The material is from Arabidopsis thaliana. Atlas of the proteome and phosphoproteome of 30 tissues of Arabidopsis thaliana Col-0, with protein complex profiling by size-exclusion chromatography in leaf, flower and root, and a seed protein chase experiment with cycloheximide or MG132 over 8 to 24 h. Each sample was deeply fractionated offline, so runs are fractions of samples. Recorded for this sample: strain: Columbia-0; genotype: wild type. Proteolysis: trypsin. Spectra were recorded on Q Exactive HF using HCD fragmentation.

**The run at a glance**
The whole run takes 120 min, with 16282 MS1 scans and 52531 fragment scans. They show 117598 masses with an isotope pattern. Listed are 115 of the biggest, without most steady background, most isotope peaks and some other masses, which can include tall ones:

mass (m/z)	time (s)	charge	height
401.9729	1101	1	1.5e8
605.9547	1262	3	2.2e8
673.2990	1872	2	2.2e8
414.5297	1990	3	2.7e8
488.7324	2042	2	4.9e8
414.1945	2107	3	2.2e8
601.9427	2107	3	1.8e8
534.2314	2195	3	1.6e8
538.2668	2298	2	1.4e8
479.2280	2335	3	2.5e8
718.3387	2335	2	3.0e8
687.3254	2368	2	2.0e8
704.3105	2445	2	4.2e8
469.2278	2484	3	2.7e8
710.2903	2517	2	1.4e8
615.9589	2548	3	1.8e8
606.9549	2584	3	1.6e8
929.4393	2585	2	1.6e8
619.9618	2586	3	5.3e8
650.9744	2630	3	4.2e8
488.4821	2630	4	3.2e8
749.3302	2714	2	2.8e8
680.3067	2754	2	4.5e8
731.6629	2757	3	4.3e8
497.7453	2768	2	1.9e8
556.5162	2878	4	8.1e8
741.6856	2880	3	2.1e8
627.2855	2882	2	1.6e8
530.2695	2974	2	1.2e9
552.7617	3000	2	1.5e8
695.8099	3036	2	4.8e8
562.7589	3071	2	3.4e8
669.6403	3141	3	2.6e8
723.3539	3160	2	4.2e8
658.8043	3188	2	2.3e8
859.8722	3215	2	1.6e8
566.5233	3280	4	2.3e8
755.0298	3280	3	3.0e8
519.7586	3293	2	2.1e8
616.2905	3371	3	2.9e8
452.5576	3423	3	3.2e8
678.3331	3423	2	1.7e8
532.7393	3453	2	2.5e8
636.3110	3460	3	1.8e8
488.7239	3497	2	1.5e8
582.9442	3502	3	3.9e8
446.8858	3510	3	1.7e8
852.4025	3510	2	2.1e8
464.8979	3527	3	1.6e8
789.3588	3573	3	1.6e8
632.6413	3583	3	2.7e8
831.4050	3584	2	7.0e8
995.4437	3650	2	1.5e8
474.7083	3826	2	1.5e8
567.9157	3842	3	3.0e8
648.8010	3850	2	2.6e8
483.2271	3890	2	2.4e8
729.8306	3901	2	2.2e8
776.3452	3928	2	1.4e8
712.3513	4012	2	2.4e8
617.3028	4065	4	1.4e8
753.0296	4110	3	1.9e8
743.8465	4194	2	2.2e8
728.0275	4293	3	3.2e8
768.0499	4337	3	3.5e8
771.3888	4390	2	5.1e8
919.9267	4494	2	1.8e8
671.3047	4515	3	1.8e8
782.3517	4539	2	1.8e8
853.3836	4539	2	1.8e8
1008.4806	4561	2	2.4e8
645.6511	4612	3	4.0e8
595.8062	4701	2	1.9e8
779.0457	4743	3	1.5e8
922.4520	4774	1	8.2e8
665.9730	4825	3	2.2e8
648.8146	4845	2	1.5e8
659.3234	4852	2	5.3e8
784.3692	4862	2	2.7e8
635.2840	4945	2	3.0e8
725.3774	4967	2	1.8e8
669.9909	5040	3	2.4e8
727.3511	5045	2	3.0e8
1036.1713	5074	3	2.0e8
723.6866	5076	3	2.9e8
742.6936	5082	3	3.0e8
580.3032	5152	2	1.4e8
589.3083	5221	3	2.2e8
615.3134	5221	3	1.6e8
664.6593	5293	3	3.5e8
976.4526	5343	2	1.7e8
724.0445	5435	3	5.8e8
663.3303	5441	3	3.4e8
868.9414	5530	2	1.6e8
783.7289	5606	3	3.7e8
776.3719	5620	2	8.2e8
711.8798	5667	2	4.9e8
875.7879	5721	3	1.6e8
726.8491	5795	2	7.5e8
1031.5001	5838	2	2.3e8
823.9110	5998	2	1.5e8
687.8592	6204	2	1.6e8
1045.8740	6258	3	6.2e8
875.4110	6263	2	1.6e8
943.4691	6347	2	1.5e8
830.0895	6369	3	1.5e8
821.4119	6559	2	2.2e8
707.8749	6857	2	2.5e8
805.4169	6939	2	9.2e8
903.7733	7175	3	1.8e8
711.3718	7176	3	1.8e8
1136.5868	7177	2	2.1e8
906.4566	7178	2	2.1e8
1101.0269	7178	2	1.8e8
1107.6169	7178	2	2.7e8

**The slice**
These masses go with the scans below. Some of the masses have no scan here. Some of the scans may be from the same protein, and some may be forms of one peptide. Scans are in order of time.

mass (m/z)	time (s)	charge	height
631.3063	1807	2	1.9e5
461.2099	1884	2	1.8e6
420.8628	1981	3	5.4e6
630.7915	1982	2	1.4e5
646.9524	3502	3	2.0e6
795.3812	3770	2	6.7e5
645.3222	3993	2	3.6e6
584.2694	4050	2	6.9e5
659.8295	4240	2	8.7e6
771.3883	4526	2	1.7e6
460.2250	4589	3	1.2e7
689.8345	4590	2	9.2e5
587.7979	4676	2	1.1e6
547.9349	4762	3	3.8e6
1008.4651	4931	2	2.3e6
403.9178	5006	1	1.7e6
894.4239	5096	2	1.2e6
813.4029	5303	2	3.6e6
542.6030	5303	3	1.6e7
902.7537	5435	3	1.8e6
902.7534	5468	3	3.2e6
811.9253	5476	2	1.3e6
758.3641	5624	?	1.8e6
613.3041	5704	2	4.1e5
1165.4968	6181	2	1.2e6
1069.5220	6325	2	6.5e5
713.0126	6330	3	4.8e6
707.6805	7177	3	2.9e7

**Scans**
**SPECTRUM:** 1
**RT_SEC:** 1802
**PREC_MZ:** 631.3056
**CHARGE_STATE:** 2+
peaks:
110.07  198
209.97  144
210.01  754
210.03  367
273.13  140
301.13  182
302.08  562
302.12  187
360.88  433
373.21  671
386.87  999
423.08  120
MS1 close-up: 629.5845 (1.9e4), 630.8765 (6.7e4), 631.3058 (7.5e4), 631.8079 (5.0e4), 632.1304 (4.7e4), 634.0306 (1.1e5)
Peak identities: y3 +PEK at 373.21, b2 +HY at 301.13, a2 at 273.13, imm H at 110.07
Sequence: HYSTGETIPEK (prob. 0.45)
Source protein: Mitochondrial intermediate peptidase, mitochondrial (OCT1, F4KDA5), if the peptide is right

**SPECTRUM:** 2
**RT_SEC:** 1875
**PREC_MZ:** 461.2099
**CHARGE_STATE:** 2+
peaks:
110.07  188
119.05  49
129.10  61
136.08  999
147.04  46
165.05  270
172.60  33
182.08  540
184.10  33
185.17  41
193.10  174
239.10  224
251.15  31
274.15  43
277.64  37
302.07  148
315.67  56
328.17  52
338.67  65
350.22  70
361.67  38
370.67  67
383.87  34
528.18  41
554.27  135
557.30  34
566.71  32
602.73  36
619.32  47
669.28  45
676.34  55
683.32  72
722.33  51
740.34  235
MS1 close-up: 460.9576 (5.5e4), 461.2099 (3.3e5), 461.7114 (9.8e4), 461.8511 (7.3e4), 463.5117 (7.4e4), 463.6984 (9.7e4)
Peak identities: y1 +Y at 182.08, y2 +G at 239.10, b3 +VLH at 350.22, b5 +GM(ox) at 554.27, b5^2 at 277.64, b6 +E at 683.32, b7 +G at 740.34, b7^2 at 370.67, b6-64 at 619.32, b7-64 at 676.34, b7-18 at 722.33, b7-18^2 at 361.67, a2 at 185.17, internal LH at 251.15, imm H at 110.07, imm Y at 136.08
Sequence: VLHGM(ox)EGY (prob. 0.95)
Source protein: T-complex protein 1 subunit delta (CCT4, Q9LV21)

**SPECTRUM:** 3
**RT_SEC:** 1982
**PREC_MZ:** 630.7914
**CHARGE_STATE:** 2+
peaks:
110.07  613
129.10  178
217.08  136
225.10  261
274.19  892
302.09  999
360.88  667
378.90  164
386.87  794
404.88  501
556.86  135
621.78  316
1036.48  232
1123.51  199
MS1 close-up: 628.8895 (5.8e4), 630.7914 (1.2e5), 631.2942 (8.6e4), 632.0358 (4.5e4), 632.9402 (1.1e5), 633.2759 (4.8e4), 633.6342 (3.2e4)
Peak identities: y2 +VR at 274.19, y8 at 1036.48, y9 +S at 1123.51, b2 +HS at 225.10, precursor-18^2 at 621.78, imm H at 110.07
Sequence: HSAYFHEDVR (prob. 0.90)
Source protein: ARM repeat superfamily protein (IMB4, Q8W498)

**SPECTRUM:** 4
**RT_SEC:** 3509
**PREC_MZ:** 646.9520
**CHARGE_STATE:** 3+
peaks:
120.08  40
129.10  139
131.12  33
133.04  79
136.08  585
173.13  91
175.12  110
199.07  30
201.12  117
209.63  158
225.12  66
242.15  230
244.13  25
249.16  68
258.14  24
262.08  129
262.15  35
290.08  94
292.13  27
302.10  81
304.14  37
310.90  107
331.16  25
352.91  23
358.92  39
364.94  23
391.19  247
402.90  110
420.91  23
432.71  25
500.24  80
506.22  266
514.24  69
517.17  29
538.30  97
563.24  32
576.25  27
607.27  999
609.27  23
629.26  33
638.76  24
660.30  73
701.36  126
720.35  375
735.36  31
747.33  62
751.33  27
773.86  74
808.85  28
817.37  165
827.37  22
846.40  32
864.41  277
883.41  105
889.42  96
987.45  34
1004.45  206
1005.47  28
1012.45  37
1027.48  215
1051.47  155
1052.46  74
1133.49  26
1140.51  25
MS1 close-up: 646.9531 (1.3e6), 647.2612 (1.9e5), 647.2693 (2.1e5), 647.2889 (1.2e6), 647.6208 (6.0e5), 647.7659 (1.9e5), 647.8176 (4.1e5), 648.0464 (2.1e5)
Peak identities: y1 +R at 175.12, y2 +S at 262.15, y5 +EES at 607.27, y5^2 at 304.14, y6 +K at 735.36, y7 +E at 864.41, y7^2 at 432.71, y7-18 at 846.40, imm Y at 136.08
Sequence: YEGNPNSGQQEKEESSR (prob. 0.90)
Source protein: AP-3 complex subunit delta (DELTA-ADR, Q9C744)
Likely interfering peptide: C(cam)EDGMYYISR, charge 2, m/z 647.26; its peaks: b2 at 290.08, y4 at 538.30, y5 at 701.36, y7 at 889.42, y8 at 1004.45, y9 at 1133.49

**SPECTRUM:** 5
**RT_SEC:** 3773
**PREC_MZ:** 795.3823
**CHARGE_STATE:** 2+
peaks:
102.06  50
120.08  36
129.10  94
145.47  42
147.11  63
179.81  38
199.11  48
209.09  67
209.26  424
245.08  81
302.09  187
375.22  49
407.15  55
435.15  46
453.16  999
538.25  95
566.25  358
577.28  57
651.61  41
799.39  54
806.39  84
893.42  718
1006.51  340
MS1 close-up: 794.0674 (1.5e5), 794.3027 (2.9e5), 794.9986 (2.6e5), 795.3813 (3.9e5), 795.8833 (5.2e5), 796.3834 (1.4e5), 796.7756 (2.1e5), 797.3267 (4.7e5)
Peak identities: y1 +K at 147.11, y3 +LD at 375.22, y5 +SD at 577.28, y7 +TQ at 806.39, y8 +S at 893.42, y9 +I at 1006.51, y1-18 at 129.10, b2-18 at 209.09, b4-18 at 453.16, b5-18 at 566.25, a1 at 102.06, a2 at 199.11, internal ED at 245.08
Sequence: EPEDLISTQSDLDK (prob. 0.90)
Source protein: Phosphoinositide phospholipase C 4 (PLC4, Q944C1)

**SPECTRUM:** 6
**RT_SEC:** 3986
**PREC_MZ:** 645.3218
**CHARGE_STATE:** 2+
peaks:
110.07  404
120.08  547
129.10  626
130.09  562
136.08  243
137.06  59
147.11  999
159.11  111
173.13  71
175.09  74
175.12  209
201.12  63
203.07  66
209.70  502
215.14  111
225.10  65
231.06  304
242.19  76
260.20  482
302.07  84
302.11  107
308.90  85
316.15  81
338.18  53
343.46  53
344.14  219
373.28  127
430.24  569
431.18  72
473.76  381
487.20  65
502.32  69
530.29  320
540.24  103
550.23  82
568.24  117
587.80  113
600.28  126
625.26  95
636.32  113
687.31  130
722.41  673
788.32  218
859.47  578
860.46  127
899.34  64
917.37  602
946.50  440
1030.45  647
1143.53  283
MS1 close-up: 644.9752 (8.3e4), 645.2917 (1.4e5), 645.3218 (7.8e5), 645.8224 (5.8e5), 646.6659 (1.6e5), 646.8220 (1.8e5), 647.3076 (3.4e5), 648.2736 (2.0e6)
Peak identities: y1 +K at 147.11, y2 +L at 260.20, y3 +L at 373.28, y4 +E at 502.32, y6 +GY at 722.41, y7 +H at 859.47, y7^2 at 430.24, y8 +S at 946.50, y8^2 at 473.76, y9^2 +L at 530.29, y10^2 +D at 587.80, b2 +DD at 231.06, b3 +L at 344.14, b4 +S at 431.18, b5 +H at 568.24, b6 +G at 625.26, b7 +Y at 788.32, b8 +E at 917.37, b9 +L at 1030.45, b10 +L at 1143.53, y1-18 at 129.10, y1-17 at 130.09, y2-18 at 242.19, b5-18 at 550.23, a2 at 203.07, a3 at 316.15, a5 at 540.24, precursor-18^2 at 636.32, internal LS-28 at 173.13, internal LS at 201.12, internal SH at 225.10, imm H at 110.07, imm Y at 136.08
Sequence: DDLSHGYELLK (prob. 0.99)
Source protein: tRNA dimethylallyltransferase 2 (IPT2, Q9ZUX7)

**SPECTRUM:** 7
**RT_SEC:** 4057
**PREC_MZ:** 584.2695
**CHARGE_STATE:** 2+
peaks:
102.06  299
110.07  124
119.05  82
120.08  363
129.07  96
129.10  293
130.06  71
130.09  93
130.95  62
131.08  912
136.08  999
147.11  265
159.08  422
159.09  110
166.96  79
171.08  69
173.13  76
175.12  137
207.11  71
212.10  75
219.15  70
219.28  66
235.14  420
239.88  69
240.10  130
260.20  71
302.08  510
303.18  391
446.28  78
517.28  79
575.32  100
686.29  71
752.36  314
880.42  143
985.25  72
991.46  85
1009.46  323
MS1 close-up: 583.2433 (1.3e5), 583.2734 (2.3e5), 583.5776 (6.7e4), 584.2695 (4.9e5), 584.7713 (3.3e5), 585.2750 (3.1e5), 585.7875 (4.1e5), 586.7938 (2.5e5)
Peak identities: y1 +R at 175.12, y6 at 752.36, y7 +Q at 880.42, y8 +E at 1009.46, b2 +TG at 159.08, y8-18 at 991.46, a2 at 131.08, imm E at 102.06, imm F at 120.08
Sequence: TGEQDTFVDR (prob. 0.75)
Source protein: Mannan endo-1,4-beta-mannosidase 1 (MAN1, Q9FZ29), if the peptide is right

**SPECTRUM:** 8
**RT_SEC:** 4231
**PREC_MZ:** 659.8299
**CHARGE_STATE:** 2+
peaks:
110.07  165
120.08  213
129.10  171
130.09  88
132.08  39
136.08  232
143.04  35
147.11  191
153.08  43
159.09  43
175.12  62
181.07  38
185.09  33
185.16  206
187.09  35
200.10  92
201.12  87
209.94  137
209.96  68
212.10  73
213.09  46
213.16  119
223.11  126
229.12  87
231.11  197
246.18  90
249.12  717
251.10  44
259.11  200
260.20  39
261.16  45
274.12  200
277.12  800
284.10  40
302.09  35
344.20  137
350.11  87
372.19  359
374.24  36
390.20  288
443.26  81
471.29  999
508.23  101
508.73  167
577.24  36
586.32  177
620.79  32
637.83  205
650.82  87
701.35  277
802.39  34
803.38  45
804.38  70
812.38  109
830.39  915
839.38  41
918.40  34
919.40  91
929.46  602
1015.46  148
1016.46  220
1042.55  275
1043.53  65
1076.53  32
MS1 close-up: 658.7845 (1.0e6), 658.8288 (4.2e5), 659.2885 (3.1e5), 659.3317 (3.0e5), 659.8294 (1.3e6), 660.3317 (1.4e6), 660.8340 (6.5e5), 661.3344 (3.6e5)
Peak identities: y1 +K at 147.11, y2 +L at 260.20, y3 +N at 374.24, y4 +P at 471.29, y5 +D at 586.32, y6 +D at 701.35, y7 +E at 830.39, y8 +V at 929.46, y9 +L at 1042.55, b2 +EF at 277.12, b3 +L at 390.20, y1-18 at 129.10, y1-17 at 130.09, y7-18 at 812.38, b2-18 at 259.11, b3-18 at 372.19, a2 at 249.12, precursor-18^2 at 650.82, internal DP-28 at 185.09, internal LV-28 at 185.16, internal VE-28 at 201.12, internal PN at 212.10, internal DP at 213.09, internal LV at 213.16, internal VE at 229.12, internal FL at 261.16, imm F at 120.08
Sequence: EFLVEDDPNLK (prob. 0.99)
Source protein: AP-3 complex subunit delta (DELTA-ADR, Q9C744)

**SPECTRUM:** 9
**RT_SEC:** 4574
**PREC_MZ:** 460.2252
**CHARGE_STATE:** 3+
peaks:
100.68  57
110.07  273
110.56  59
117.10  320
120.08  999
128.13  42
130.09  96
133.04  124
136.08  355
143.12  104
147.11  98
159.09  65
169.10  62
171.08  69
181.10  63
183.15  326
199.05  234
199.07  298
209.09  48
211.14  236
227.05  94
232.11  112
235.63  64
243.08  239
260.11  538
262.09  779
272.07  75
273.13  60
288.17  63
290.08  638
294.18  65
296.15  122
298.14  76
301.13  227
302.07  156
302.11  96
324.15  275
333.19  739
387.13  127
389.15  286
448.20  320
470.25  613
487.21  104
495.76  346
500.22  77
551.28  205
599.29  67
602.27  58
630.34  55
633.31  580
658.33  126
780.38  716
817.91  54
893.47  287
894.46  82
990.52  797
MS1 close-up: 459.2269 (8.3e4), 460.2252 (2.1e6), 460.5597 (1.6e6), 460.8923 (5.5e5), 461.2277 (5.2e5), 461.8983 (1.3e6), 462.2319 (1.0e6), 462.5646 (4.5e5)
Peak identities: y1 +K at 147.11, y2 +W at 333.19, y3 +H at 470.25, y3^2 at 235.63, y4 +Y at 633.31, y5 +F at 780.38, y6 +L at 893.47, y7 +P at 990.52, y7^2 at 495.76, b2 +VC(cam) at 260.11, b3 +E at 389.15, b5 +PL at 599.29, y1-17 at 130.09, y8-18^2 at 551.28, a2 at 232.11, internal PL-28 at 183.15, internal PL at 211.14, internal C(cam)E-28 at 262.09, internal C(cam)E-18 at 272.07, internal YH-28 at 273.13, internal C(cam)E at 290.08, internal HW-28 at 296.15, internal YH at 301.13, internal HW at 324.15, internal C(cam)EP at 387.13, internal FYH at 448.20, internal YHW at 487.21, internal C(cam)EPL at 500.22, internal PLFYH at 658.33, imm H at 110.07, imm F at 120.08, imm C(cam) at 133.04, imm Y at 136.08, imm W at 159.09
Sequence: VC(cam)EPLFYHWK (prob. 0.99)
Source protein: Assimilatory sulfite reductase (ferredoxin), chloroplastic (SIR, Q9LZ66)

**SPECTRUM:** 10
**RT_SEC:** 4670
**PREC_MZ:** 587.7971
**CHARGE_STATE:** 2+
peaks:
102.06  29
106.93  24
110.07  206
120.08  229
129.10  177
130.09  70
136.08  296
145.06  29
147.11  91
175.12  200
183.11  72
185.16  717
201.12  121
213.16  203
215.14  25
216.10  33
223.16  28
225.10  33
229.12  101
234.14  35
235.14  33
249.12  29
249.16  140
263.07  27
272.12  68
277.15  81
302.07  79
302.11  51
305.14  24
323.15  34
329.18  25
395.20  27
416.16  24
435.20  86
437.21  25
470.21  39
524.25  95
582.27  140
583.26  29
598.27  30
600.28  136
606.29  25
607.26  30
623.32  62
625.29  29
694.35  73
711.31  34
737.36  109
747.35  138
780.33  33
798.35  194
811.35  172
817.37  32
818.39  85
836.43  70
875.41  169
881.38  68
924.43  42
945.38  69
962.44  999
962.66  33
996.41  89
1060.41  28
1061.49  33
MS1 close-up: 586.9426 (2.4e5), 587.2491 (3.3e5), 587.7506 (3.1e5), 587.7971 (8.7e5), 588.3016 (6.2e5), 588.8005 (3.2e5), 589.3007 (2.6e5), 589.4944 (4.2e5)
Peak identities: y1 +R at 175.12, y3 +FD at 437.21, y4 +Y at 600.28, y5 +F at 747.35, y6 +A at 818.39, y7 +G at 875.41, y8 +S at 962.44, y9 +V at 1061.49, b2 +LV at 213.16, y4-18 at 582.27, y4-17 at 583.26, a2 at 185.16, internal SG at 145.06, internal SGA at 216.10, imm F at 120.08, imm Y at 136.08
Sequence: LVSGAFYFDR (prob. 0.99)
Source protein: NAD(P)-binding Rossmann-fold superfamily protein (At4g09750, Q9SZ91)
Likely interfering peptide: SHGIEVNVLGEDFESK, charge 3, m/z 587.29; its peaks: y1 at 147.11, b2 at 225.10, y2 at 234.14, b4 at 395.20, b5 at 524.25, y5 at 625.29, b7 at 737.36, y7 at 811.35, b8 at 836.43, y8 at 924.43

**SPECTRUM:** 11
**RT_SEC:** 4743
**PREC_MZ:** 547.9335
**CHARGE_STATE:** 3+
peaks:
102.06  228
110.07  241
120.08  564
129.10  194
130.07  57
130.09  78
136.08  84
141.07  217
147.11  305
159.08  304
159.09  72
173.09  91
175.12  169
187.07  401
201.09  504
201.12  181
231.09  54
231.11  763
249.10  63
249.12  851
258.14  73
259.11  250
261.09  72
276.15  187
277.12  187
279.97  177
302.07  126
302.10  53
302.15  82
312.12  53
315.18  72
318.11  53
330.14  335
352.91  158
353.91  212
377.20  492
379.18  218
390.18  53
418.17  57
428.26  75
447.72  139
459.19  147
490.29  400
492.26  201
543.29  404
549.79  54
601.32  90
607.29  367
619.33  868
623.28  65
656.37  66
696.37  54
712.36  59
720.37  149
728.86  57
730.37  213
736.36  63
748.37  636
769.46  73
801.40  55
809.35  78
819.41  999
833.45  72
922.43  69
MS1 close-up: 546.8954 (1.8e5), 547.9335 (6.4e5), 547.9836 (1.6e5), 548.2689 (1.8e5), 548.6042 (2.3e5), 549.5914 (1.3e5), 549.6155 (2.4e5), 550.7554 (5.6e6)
Peak identities: y1 +R at 175.12, y3 +GM(ox) at 379.18, y4 +I at 492.26, y5 +D at 607.29, y6 +I at 720.37, y7 +L at 833.45, y9^2 +HQ at 549.79, b2 +GE at 187.07, b7 at 809.35, b8 +L at 922.43, y3-64 at 315.18, y4-64 at 428.26, y5-64 at 543.29, y6-64 at 656.37, y7-64 at 769.46, a2 at 159.08, imm E at 102.06, imm H at 110.07
Sequence: GEDIEHQLIDIGM(ox)R (prob. 0.99)
Source protein: AP-3 complex subunit delta (DELTA-ADR, Q9C744)

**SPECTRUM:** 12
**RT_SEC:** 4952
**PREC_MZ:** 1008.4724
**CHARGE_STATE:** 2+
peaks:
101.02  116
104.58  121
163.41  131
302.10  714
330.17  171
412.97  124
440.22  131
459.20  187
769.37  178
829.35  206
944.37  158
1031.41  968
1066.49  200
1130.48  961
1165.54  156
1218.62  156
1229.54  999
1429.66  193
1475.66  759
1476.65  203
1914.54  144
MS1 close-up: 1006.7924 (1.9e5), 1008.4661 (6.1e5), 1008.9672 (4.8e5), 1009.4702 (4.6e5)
Peak identities: y6 at 829.35, y7 +D at 944.37, y8 +S at 1031.41, y9 +V at 1130.48, y10 +V at 1229.54, y12 +SI at 1429.66, b3 +TDI at 330.17, b4 +E at 459.20, y10-64 at 1165.54, b7-18 at 769.37
Sequence: TDIEQSIVVSDYTQM(ox)DR (prob. 0.90)
Source protein: T-complex protein 1 subunit delta (CCT4, Q9LV21)

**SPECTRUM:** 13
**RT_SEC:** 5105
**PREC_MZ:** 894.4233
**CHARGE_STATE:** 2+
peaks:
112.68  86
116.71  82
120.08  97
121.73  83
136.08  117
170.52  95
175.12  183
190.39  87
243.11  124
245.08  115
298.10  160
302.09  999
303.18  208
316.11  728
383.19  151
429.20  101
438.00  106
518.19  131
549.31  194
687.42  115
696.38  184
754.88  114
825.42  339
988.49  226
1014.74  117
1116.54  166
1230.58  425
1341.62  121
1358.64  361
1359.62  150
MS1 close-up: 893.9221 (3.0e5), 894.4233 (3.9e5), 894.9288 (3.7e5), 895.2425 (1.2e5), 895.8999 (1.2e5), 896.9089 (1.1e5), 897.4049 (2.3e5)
Peak identities: y1 +R at 175.12, y2 +Q at 303.18, y4 +FV at 549.31, y5 +F at 696.38, y6 +E at 825.42, y7 +Y at 988.49, y8 +Q at 1116.54, y9 +N at 1230.58, y10 +Q at 1358.64, b2 +ED at 245.08, b3 +A at 316.11, b4 +I at 429.20, y10-17 at 1341.62, b3-18 at 298.10, internal QN at 243.11, imm F at 120.08, imm Y at 136.08
Sequence: EDAIQNQYEFFVQR via the M+1 peak (prob. 0.99)
Source protein: Two-on-two hemoglobin-3 (GLB3, Q67XG0)

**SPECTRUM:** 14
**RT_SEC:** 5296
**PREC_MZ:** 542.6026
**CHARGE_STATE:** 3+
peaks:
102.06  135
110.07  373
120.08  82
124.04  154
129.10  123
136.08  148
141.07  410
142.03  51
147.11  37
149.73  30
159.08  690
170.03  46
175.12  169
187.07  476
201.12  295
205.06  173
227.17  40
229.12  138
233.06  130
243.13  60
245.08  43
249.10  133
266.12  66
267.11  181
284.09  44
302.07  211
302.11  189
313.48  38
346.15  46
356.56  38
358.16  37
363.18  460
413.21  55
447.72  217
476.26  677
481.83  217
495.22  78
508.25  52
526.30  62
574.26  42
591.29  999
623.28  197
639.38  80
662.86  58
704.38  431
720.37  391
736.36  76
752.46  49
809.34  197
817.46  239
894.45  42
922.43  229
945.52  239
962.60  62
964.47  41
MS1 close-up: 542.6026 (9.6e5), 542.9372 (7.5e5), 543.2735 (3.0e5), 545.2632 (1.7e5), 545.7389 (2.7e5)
Relative to scan 11, the neutral mass is about 15.99 Da lighter. Shared peaks include that scan's b2, b7, b8 and y1. Shifted by that mass: scan 11's y3 to 363.18, y4 to 476.26, y5 to 591.29, y6 to 704.38, y7 to 817.46.
Peak identities: y1 +R at 175.12, y3 +GM at 363.18, y4 +I at 476.26, y5 +D at 591.29, y6 +I at 704.38, y7 +L at 817.46, y8 +Q at 945.52, y11^2 +IEH at 662.86, y12^2 +D at 720.37, b2 +GE at 187.07, b7 at 809.34, b8 +L at 922.43, y5-17 at 574.26, b3-18 at 284.09, a2 at 159.08, internal DI-28 at 201.12, internal LI at 227.17, internal DI at 229.12, internal IE at 243.13, internal ED at 245.08, internal EH-18 at 249.10, internal HQ at 266.12, internal EH at 267.11, internal DIEH at 495.22, internal IEHQ at 508.25, imm E at 102.06, imm H at 110.07
Sequence: GEDIEHQLIDIGMR (prob. 0.99)
Source protein: AP-3 complex subunit delta (DELTA-ADR, Q9C744)

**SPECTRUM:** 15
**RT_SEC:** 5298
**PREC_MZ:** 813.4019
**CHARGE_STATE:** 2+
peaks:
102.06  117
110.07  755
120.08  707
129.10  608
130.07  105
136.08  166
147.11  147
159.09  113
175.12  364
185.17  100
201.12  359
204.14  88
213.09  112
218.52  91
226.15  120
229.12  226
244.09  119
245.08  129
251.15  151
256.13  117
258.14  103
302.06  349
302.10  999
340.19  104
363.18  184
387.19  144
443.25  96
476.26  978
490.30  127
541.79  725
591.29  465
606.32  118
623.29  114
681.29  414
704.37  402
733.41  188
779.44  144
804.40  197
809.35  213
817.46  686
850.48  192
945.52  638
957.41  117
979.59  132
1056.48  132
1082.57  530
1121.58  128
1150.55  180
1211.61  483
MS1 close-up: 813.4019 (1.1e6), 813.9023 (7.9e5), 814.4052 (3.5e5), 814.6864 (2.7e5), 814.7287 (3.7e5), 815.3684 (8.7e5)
Same neutral mass as scan 14, at another charge and at about the same time. Recurring here: that scan's b7, y1, y3, y4, y5, y6, y7 and y8.
Peak identities: y1 +R at 175.12, y3 +GM at 363.18, y4 +I at 476.26, y5 +D at 591.29, y6 +I at 704.37, y7 +L at 817.46, y8 +Q at 945.52, y9 +H at 1082.57, y9^2 at 541.79, y10 +E at 1211.61, y10^2 at 606.32, b3 +GED at 302.10, b6 +IEH at 681.29, b7 +Q at 809.35, b10 +LID at 1150.55, precursor-18^2 at 804.40, internal DI-28 at 201.12, internal DI at 229.12, internal ED at 245.08, imm E at 102.06, imm H at 110.07
Sequence: GEDIEHQLIDIGMR (prob. 0.99)
Source protein: AP-3 complex subunit delta (DELTA-ADR, Q9C744)

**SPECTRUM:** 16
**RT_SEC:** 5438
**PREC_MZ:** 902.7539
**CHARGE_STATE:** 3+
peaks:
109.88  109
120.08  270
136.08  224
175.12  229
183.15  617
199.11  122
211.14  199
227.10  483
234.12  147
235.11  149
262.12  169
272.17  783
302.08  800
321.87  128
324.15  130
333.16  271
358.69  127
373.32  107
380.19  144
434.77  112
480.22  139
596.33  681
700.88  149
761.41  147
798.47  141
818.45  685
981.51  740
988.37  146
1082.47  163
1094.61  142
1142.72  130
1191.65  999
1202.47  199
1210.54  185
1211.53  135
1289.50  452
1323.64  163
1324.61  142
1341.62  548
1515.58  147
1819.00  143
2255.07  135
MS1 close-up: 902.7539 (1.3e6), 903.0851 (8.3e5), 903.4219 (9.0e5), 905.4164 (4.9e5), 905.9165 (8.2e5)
Peak identities: y1 +R at 175.12, y2 +P at 272.17, y7 at 818.45, y8 +Y at 981.51, y9 +I at 1094.61, y10 +P at 1191.65, y10^2 at 596.33, b9 at 988.37, b11 +VD at 1202.47, b12 +S at 1289.50, b14 +PE at 1515.58, internal PI-28 at 183.15, internal PE-28 at 199.11, internal PI at 211.14, internal PE at 227.10, internal NF-28 at 234.12, internal NF at 262.12, internal PEP at 324.15, imm F at 120.08, imm Y at 136.08
Sequence: N(deam)DNSHGTNFVDSPEPIYGTQFLPR (prob. 0.35); alternatively NDN(deam)SHGTNFVDSPEPIYGTQFLPR (prob. 0.25); alternatively NDNSHGTN(deam)FVDSPEPIYGTQFLPR (prob. 0.25)
Localization is not certain.
Source protein: Assimilatory sulfite reductase (ferredoxin), chloroplastic (SIR, Q9LZ66)

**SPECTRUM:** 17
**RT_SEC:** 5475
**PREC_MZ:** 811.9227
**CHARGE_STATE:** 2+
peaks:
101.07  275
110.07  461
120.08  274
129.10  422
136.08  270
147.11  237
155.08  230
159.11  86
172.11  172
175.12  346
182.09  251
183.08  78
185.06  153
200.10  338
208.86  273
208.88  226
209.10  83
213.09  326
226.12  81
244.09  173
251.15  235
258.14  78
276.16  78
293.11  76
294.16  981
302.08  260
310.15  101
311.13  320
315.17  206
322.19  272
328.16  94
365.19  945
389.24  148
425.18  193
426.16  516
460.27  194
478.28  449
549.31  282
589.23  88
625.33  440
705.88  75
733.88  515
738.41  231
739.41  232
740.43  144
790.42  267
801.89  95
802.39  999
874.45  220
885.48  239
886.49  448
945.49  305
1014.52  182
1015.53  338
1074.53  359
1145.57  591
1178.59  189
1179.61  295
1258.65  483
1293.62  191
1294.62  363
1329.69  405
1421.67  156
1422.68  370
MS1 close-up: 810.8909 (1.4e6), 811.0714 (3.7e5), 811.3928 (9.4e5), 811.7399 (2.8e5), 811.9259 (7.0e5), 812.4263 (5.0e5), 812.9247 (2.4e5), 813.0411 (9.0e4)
Peak identities: y1 +K at 147.11, y2 +E at 276.16, y3 +L at 389.24, y4 +A at 460.27, y8 at 874.45, y9 +A at 945.49, y10 +E at 1074.53, y11 +A at 1145.57, y12 +L at 1258.65, y13 +A at 1329.69, y14^2 +H at 733.88, b2 +(carb)-IH at 294.16, b3 +A at 365.19, b4 +L at 478.28, b5 +A at 549.31, y2-18 at 258.14, a1 at 129.10, internal AGD at 244.09, internal HAL at 322.19, imm H at 110.07
Sequence: (carb)-IHALAEAGDIEALEK (prob. 0.90)
Source protein: G-patch domain-containing protein (Q9FNN4)

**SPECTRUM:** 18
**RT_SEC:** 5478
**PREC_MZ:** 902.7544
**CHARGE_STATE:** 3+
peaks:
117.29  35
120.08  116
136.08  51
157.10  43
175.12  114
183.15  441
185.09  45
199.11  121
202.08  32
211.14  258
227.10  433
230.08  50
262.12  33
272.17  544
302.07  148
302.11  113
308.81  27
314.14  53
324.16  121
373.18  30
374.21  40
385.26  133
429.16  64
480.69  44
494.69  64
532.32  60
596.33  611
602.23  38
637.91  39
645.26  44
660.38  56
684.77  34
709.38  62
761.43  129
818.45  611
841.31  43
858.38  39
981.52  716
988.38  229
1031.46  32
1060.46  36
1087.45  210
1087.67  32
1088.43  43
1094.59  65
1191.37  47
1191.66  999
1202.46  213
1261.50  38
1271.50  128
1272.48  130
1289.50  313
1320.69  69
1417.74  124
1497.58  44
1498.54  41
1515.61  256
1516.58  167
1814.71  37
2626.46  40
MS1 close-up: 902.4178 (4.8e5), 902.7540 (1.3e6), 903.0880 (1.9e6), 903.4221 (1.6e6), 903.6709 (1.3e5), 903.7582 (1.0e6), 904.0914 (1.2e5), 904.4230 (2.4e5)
Peak identities: y1 +R at 175.12, y2 +P at 272.17, y3 +L at 385.26, y4 +F at 532.32, y5 +Q at 660.38, y6 +T at 761.43, y7 +G at 818.45, y8 +Y at 981.52, y9 +I at 1094.59, y10 +P at 1191.66, y10^2 at 596.33, y11 +E at 1320.69, y12 +P at 1417.74, y12^2 at 709.38, b2 +ND at 230.08, b8 at 841.31, b9 +F at 988.38, b9^2 at 494.69, b10 +V at 1087.45, b11 +D at 1202.46, b12 +S at 1289.50, b12^2 at 645.26, b14 +PE at 1515.61, b12-18 at 1271.50, b12-17 at 1272.48, b13-18^2 at 684.77, b14-18 at 1497.58, a2 at 202.08, internal SP-28 at 157.10, internal PI-28 at 183.15, internal SP at 185.09, internal PE-28 at 199.11, internal PI at 211.14, internal PE at 227.10, internal NF at 262.12, internal SPE at 314.14, internal PEP at 324.16, internal PIY at 374.21, internal DSPE at 429.16, imm F at 120.08, imm Y at 136.08
Sequence: NDN(deam)SHGTNFVDSPEPIYGTQFLPR (prob. 0.50); alternatively NDNSHGTN(deam)FVDSPEPIYGTQFLPR (prob. 0.40)
Localization is not certain.
Source protein: Assimilatory sulfite reductase (ferredoxin), chloroplastic (SIR, Q9LZ66)

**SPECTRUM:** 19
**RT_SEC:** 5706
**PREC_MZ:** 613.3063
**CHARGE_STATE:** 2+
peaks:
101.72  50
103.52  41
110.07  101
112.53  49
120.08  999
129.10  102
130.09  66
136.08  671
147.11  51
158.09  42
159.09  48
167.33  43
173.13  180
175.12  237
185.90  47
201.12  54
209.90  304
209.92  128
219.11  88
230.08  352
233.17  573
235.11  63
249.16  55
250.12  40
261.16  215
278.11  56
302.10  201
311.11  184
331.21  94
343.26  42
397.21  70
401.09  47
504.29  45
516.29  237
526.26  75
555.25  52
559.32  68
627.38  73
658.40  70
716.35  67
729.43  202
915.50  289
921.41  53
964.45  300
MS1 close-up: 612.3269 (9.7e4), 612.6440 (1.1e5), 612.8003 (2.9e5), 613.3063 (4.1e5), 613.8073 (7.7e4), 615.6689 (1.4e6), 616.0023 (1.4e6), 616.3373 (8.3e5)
Peak identities: y1 +R at 175.12, y3 +GV at 331.21, y5 +LD at 559.32, y6 +V at 658.40, y7 +A at 729.43, y8 +W at 915.50, b2 +YM(ox) at 311.11, y1-17 at 158.09, imm Y at 136.08, imm W at 159.09
Sequence: YM(ox)WAVLDGVR (prob. 0.99)
Source protein: DNA topoisomerase 1 beta (TOP1B, Q9FJ79)

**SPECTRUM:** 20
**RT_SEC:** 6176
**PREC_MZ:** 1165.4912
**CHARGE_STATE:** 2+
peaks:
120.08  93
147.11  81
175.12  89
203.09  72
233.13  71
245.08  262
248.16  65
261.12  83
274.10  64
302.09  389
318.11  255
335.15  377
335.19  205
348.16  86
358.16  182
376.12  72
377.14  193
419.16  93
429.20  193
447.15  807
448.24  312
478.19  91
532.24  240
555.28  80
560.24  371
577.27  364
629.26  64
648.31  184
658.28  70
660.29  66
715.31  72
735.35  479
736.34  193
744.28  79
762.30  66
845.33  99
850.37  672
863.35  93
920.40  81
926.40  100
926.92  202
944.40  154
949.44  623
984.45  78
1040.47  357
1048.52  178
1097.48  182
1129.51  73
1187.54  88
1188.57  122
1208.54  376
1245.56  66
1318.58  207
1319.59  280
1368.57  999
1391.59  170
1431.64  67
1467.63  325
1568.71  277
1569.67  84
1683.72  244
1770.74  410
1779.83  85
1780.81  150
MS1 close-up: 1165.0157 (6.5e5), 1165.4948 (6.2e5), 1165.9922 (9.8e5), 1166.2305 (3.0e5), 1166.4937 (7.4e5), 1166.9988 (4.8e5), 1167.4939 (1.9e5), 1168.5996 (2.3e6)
Peak identities: y1 +R at 175.12, y2 +C(cam) at 335.15, y3 +L at 448.24, y4 +E at 577.27, y5 +A at 648.31, y6 +S at 735.35, y7 +D at 850.37, y8 +V at 949.44, y9 +V at 1048.52, y10 +C(cam) at 1208.54, y11 +C(cam) at 1368.57, y12 +V at 1467.63, y13 +T at 1568.71, y14 +D at 1683.72, y15 +S at 1770.74, b2 +AM at 203.09, b3 +D at 318.11, b4 +E at 447.15, b5 +I at 560.24, b7 +SD at 762.30, b8 +T at 863.35, b6-18 at 629.26, b7-18 at 744.28, b8-18 at 845.33, b9-18 at 944.40, a4 at 419.16, a5 at 532.24, internal DE at 245.08, internal DSA at 274.10, internal DEI at 358.16, internal MDE at 376.12
Sequence: AMDEISDTVC(cam)C(cam)VVDSAELC(cam)R (prob. 0.99)
Source protein: Mitochondrial intermediate peptidase, mitochondrial (OCT1, F4KDA5)

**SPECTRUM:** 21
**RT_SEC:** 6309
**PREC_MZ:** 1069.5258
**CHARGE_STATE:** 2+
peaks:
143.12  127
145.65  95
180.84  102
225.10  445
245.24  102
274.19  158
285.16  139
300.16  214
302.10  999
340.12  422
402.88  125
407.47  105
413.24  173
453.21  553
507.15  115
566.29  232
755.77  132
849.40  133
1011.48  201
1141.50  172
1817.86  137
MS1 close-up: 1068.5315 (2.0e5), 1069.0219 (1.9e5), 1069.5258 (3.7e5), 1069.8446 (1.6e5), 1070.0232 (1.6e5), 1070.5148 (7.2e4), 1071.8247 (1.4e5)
Peak identities: b2 +SH at 225.10, b3 +D at 340.12, b4 +L at 453.21, b5 +I at 566.29, b19^2 at 1011.48
Sequence: SHDLIDSVIDSVHSM(ox)AALNP via the M+1 peak (prob. 0.80)
Source protein: NAD(P)-binding Rossmann-fold superfamily protein (At4g09750, Q9SZ91), if the peptide is right

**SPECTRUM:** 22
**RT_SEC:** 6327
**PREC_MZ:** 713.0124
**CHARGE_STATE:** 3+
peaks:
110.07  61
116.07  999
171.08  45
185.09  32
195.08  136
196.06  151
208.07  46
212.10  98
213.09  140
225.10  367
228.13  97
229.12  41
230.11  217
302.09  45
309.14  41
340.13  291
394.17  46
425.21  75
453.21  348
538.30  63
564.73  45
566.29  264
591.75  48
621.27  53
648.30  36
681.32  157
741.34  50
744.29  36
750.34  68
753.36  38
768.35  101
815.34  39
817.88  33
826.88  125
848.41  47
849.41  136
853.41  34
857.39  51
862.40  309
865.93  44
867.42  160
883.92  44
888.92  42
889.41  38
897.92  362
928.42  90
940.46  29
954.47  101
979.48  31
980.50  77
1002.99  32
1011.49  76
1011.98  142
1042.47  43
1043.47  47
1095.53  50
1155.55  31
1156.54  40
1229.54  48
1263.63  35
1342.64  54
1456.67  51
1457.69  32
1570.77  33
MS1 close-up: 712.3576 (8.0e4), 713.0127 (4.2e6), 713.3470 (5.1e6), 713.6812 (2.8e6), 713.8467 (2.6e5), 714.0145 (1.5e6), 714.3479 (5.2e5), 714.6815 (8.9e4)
Peak identities: y1 +P at 116.07, y2 +N at 230.11, b2 +SH at 225.10, b3 +D at 340.13, b4 +L at 453.21, b5 +I at 566.29, b6 +D at 681.32, b7 +S at 768.35, b8 +V at 867.42, b10 +ID at 1095.53, b14^2 at 753.36, b15^2 +M(ox) at 826.88, b16^2 +A at 862.40, b17^2 +A at 897.92, b18^2 +L at 954.47, b19^2 +N at 1011.49, y2-18 at 212.10, y2-17 at 213.09, b7-18 at 750.34, b8-18 at 849.41, b8-18^2 at 425.21, b15-18^2 at 817.88, b17-18^2 at 888.92, a5 at 538.30, internal LN at 228.13, internal DL at 229.12, imm H at 110.07, b19^2 iso1 at 1011.98
Sequence: SHDLIDSVIDSVHSM(ox)AALNP (prob. 0.99)
Source protein: NAD(P)-binding Rossmann-fold superfamily protein (At4g09750, Q9SZ91)

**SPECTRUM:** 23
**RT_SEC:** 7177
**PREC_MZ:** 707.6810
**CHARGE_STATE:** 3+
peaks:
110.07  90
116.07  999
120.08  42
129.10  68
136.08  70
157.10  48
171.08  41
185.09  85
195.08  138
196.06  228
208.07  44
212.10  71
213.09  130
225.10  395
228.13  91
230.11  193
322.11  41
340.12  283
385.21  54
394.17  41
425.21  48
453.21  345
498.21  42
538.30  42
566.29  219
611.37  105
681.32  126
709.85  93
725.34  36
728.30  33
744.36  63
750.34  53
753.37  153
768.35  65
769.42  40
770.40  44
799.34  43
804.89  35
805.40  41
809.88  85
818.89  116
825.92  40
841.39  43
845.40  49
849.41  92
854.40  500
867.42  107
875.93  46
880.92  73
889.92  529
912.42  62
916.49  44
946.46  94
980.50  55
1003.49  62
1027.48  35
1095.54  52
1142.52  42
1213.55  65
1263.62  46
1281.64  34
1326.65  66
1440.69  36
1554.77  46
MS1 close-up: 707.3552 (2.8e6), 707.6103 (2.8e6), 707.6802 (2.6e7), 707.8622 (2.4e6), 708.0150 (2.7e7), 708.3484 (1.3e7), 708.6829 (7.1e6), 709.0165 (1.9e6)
Relative to scan 22, the neutral mass is about 15.99 Da lighter. Shared peaks include that scan's b5, b6, b7, b8, b10, b14^2, y1 and y2. Moved by the same mass, divided by the ion's charge: scan 22's b15^2 to 818.89, b16^2 to 854.40, b17^2 to 889.92, b18^2 to 946.46, b19^2 to 1003.49.
Peak identities: y1 +P at 116.07, y2 +N at 230.11, b2 +SH at 225.10, b3 +D at 340.12, b4 +L at 453.21, b5 +I at 566.29, b6 +D at 681.32, b7 +S at 768.35, b8 +V at 867.42, b9 +I at 980.50, b10 +D at 1095.54, b12 +SV at 1281.64, b13^2 +H at 709.85, b14^2 +S at 753.37, b15^2 +M at 818.89, b16^2 +A at 854.40, b17^2 +A at 889.92, b18^2 +L at 946.46, b19^2 +N at 1003.49, y2-18 at 212.10, y2-17 at 213.09, b3-18 at 322.11, b7-18 at 750.34, b8-18 at 849.41, b12-18 at 1263.62, b14-18^2 at 744.36, b15-18^2 at 809.88, b16-18^2 at 845.40, b17-18^2 at 880.92, a4 at 425.21, a5 at 538.30, internal LN at 228.13, imm H at 110.07
Sequence: SHDLIDSVIDSVHSMAALNP (prob. 0.99)
Source protein: NAD(P)-binding Rossmann-fold superfamily protein (At4g09750, Q9SZ91)

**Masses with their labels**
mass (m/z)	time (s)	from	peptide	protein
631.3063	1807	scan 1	HYSTGETIPEK (only a guess)	OCT1, if the peptide is right
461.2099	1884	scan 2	VLHGM(ox)EGY	CCT4
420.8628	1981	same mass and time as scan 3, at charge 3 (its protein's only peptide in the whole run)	HSAYFHEDVR	IMB4 (rests on one peptide)
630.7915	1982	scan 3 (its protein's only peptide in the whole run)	HSAYFHEDVR	IMB4 (rests on one peptide)
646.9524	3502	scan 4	YEGNPNSGQQEKEESSR	DELTA-ADR
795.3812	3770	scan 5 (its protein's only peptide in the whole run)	EPEDLISTQSDLDK	PLC4 (rests on one peptide)
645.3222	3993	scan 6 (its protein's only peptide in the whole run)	DDLSHGYELLK	IPT2 (rests on one peptide)
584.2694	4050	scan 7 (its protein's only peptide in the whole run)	TGEQDTFVDR (uncertain)	MAN1, if the peptide is right (rests on one peptide)
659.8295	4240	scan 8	EFLVEDDPNLK	DELTA-ADR
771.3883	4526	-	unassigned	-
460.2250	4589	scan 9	VC(cam)EPLFYHWK	SIR
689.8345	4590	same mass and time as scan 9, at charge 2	VC(cam)EPLFYHWK	SIR
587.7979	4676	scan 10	LVSGAFYFDR	NAD(P)-binding Rossmann-fold superfamily protein (Q9SZ91)
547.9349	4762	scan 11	GEDIEHQLIDIGM(ox)R	DELTA-ADR
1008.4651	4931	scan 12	TDIEQSIVVSDYTQM(ox)DR	CCT4
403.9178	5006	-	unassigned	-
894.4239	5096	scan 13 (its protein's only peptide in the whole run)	EDAIQNQYEFFVQR via the M+1 peak	GLB3 (rests on one peptide)
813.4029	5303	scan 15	GEDIEHQLIDIGMR	DELTA-ADR
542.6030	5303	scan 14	GEDIEHQLIDIGMR	DELTA-ADR
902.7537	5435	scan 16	N(deam)DNSHGTNFVDSPEPIYGTQFLPR (site uncertain)	SIR
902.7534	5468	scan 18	NDN(deam)SHGTNFVDSPEPIYGTQFLPR (site uncertain)	SIR
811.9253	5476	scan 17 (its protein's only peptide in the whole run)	(carb)-IHALAEAGDIEALEK	G-patch domain-containing protein (Q9FNN4) (rests on one peptide)
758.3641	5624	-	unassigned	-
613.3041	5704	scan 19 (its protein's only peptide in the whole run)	YM(ox)WAVLDGVR	TOP1B (rests on one peptide)
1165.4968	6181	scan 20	AMDEISDTVC(cam)C(cam)VVDSAELC(cam)R	OCT1
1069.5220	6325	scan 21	SHDLIDSVIDSVHSM(ox)AALNP via the M+1 peak (uncertain)	NAD(P)-binding Rossmann-fold superfamily protein (Q9SZ91), if the peptide is right
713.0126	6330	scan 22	SHDLIDSVIDSVHSM(ox)AALNP	NAD(P)-binding Rossmann-fold superfamily protein (Q9SZ91)
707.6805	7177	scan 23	SHDLIDSVIDSVHSMAALNP	NAD(P)-binding Rossmann-fold superfamily protein (Q9SZ91)

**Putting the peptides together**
- Scans 2 and 12: 2 peptides of T-complex protein 1 subunit delta (CCT4, Q9LV21). These scans cover residues 256-272 and 439-446 of its 536 residues.
- Scans 4, 8, 11, 14 and 15: 3 peptides of AP-3 complex subunit delta (DELTA-ADR, Q9C744). These scans cover residues 303-313, 426-439 and 806-822 of its 869 residues.
- Scans 9, 16 and 18: 2 peptides of Assimilatory sulfite reductase (ferredoxin), chloroplastic (SIR, Q9LZ66). These scans cover residues 261-284 and 600-609 of its 642 residues.
- Scans 10, 22 and 23: 2 peptides of NAD(P)-binding Rossmann-fold superfamily protein (At4g09750, Q9SZ91). These scans cover residues 279-288 and 303-322 of its 322 residues. Scan 21 may belong here too.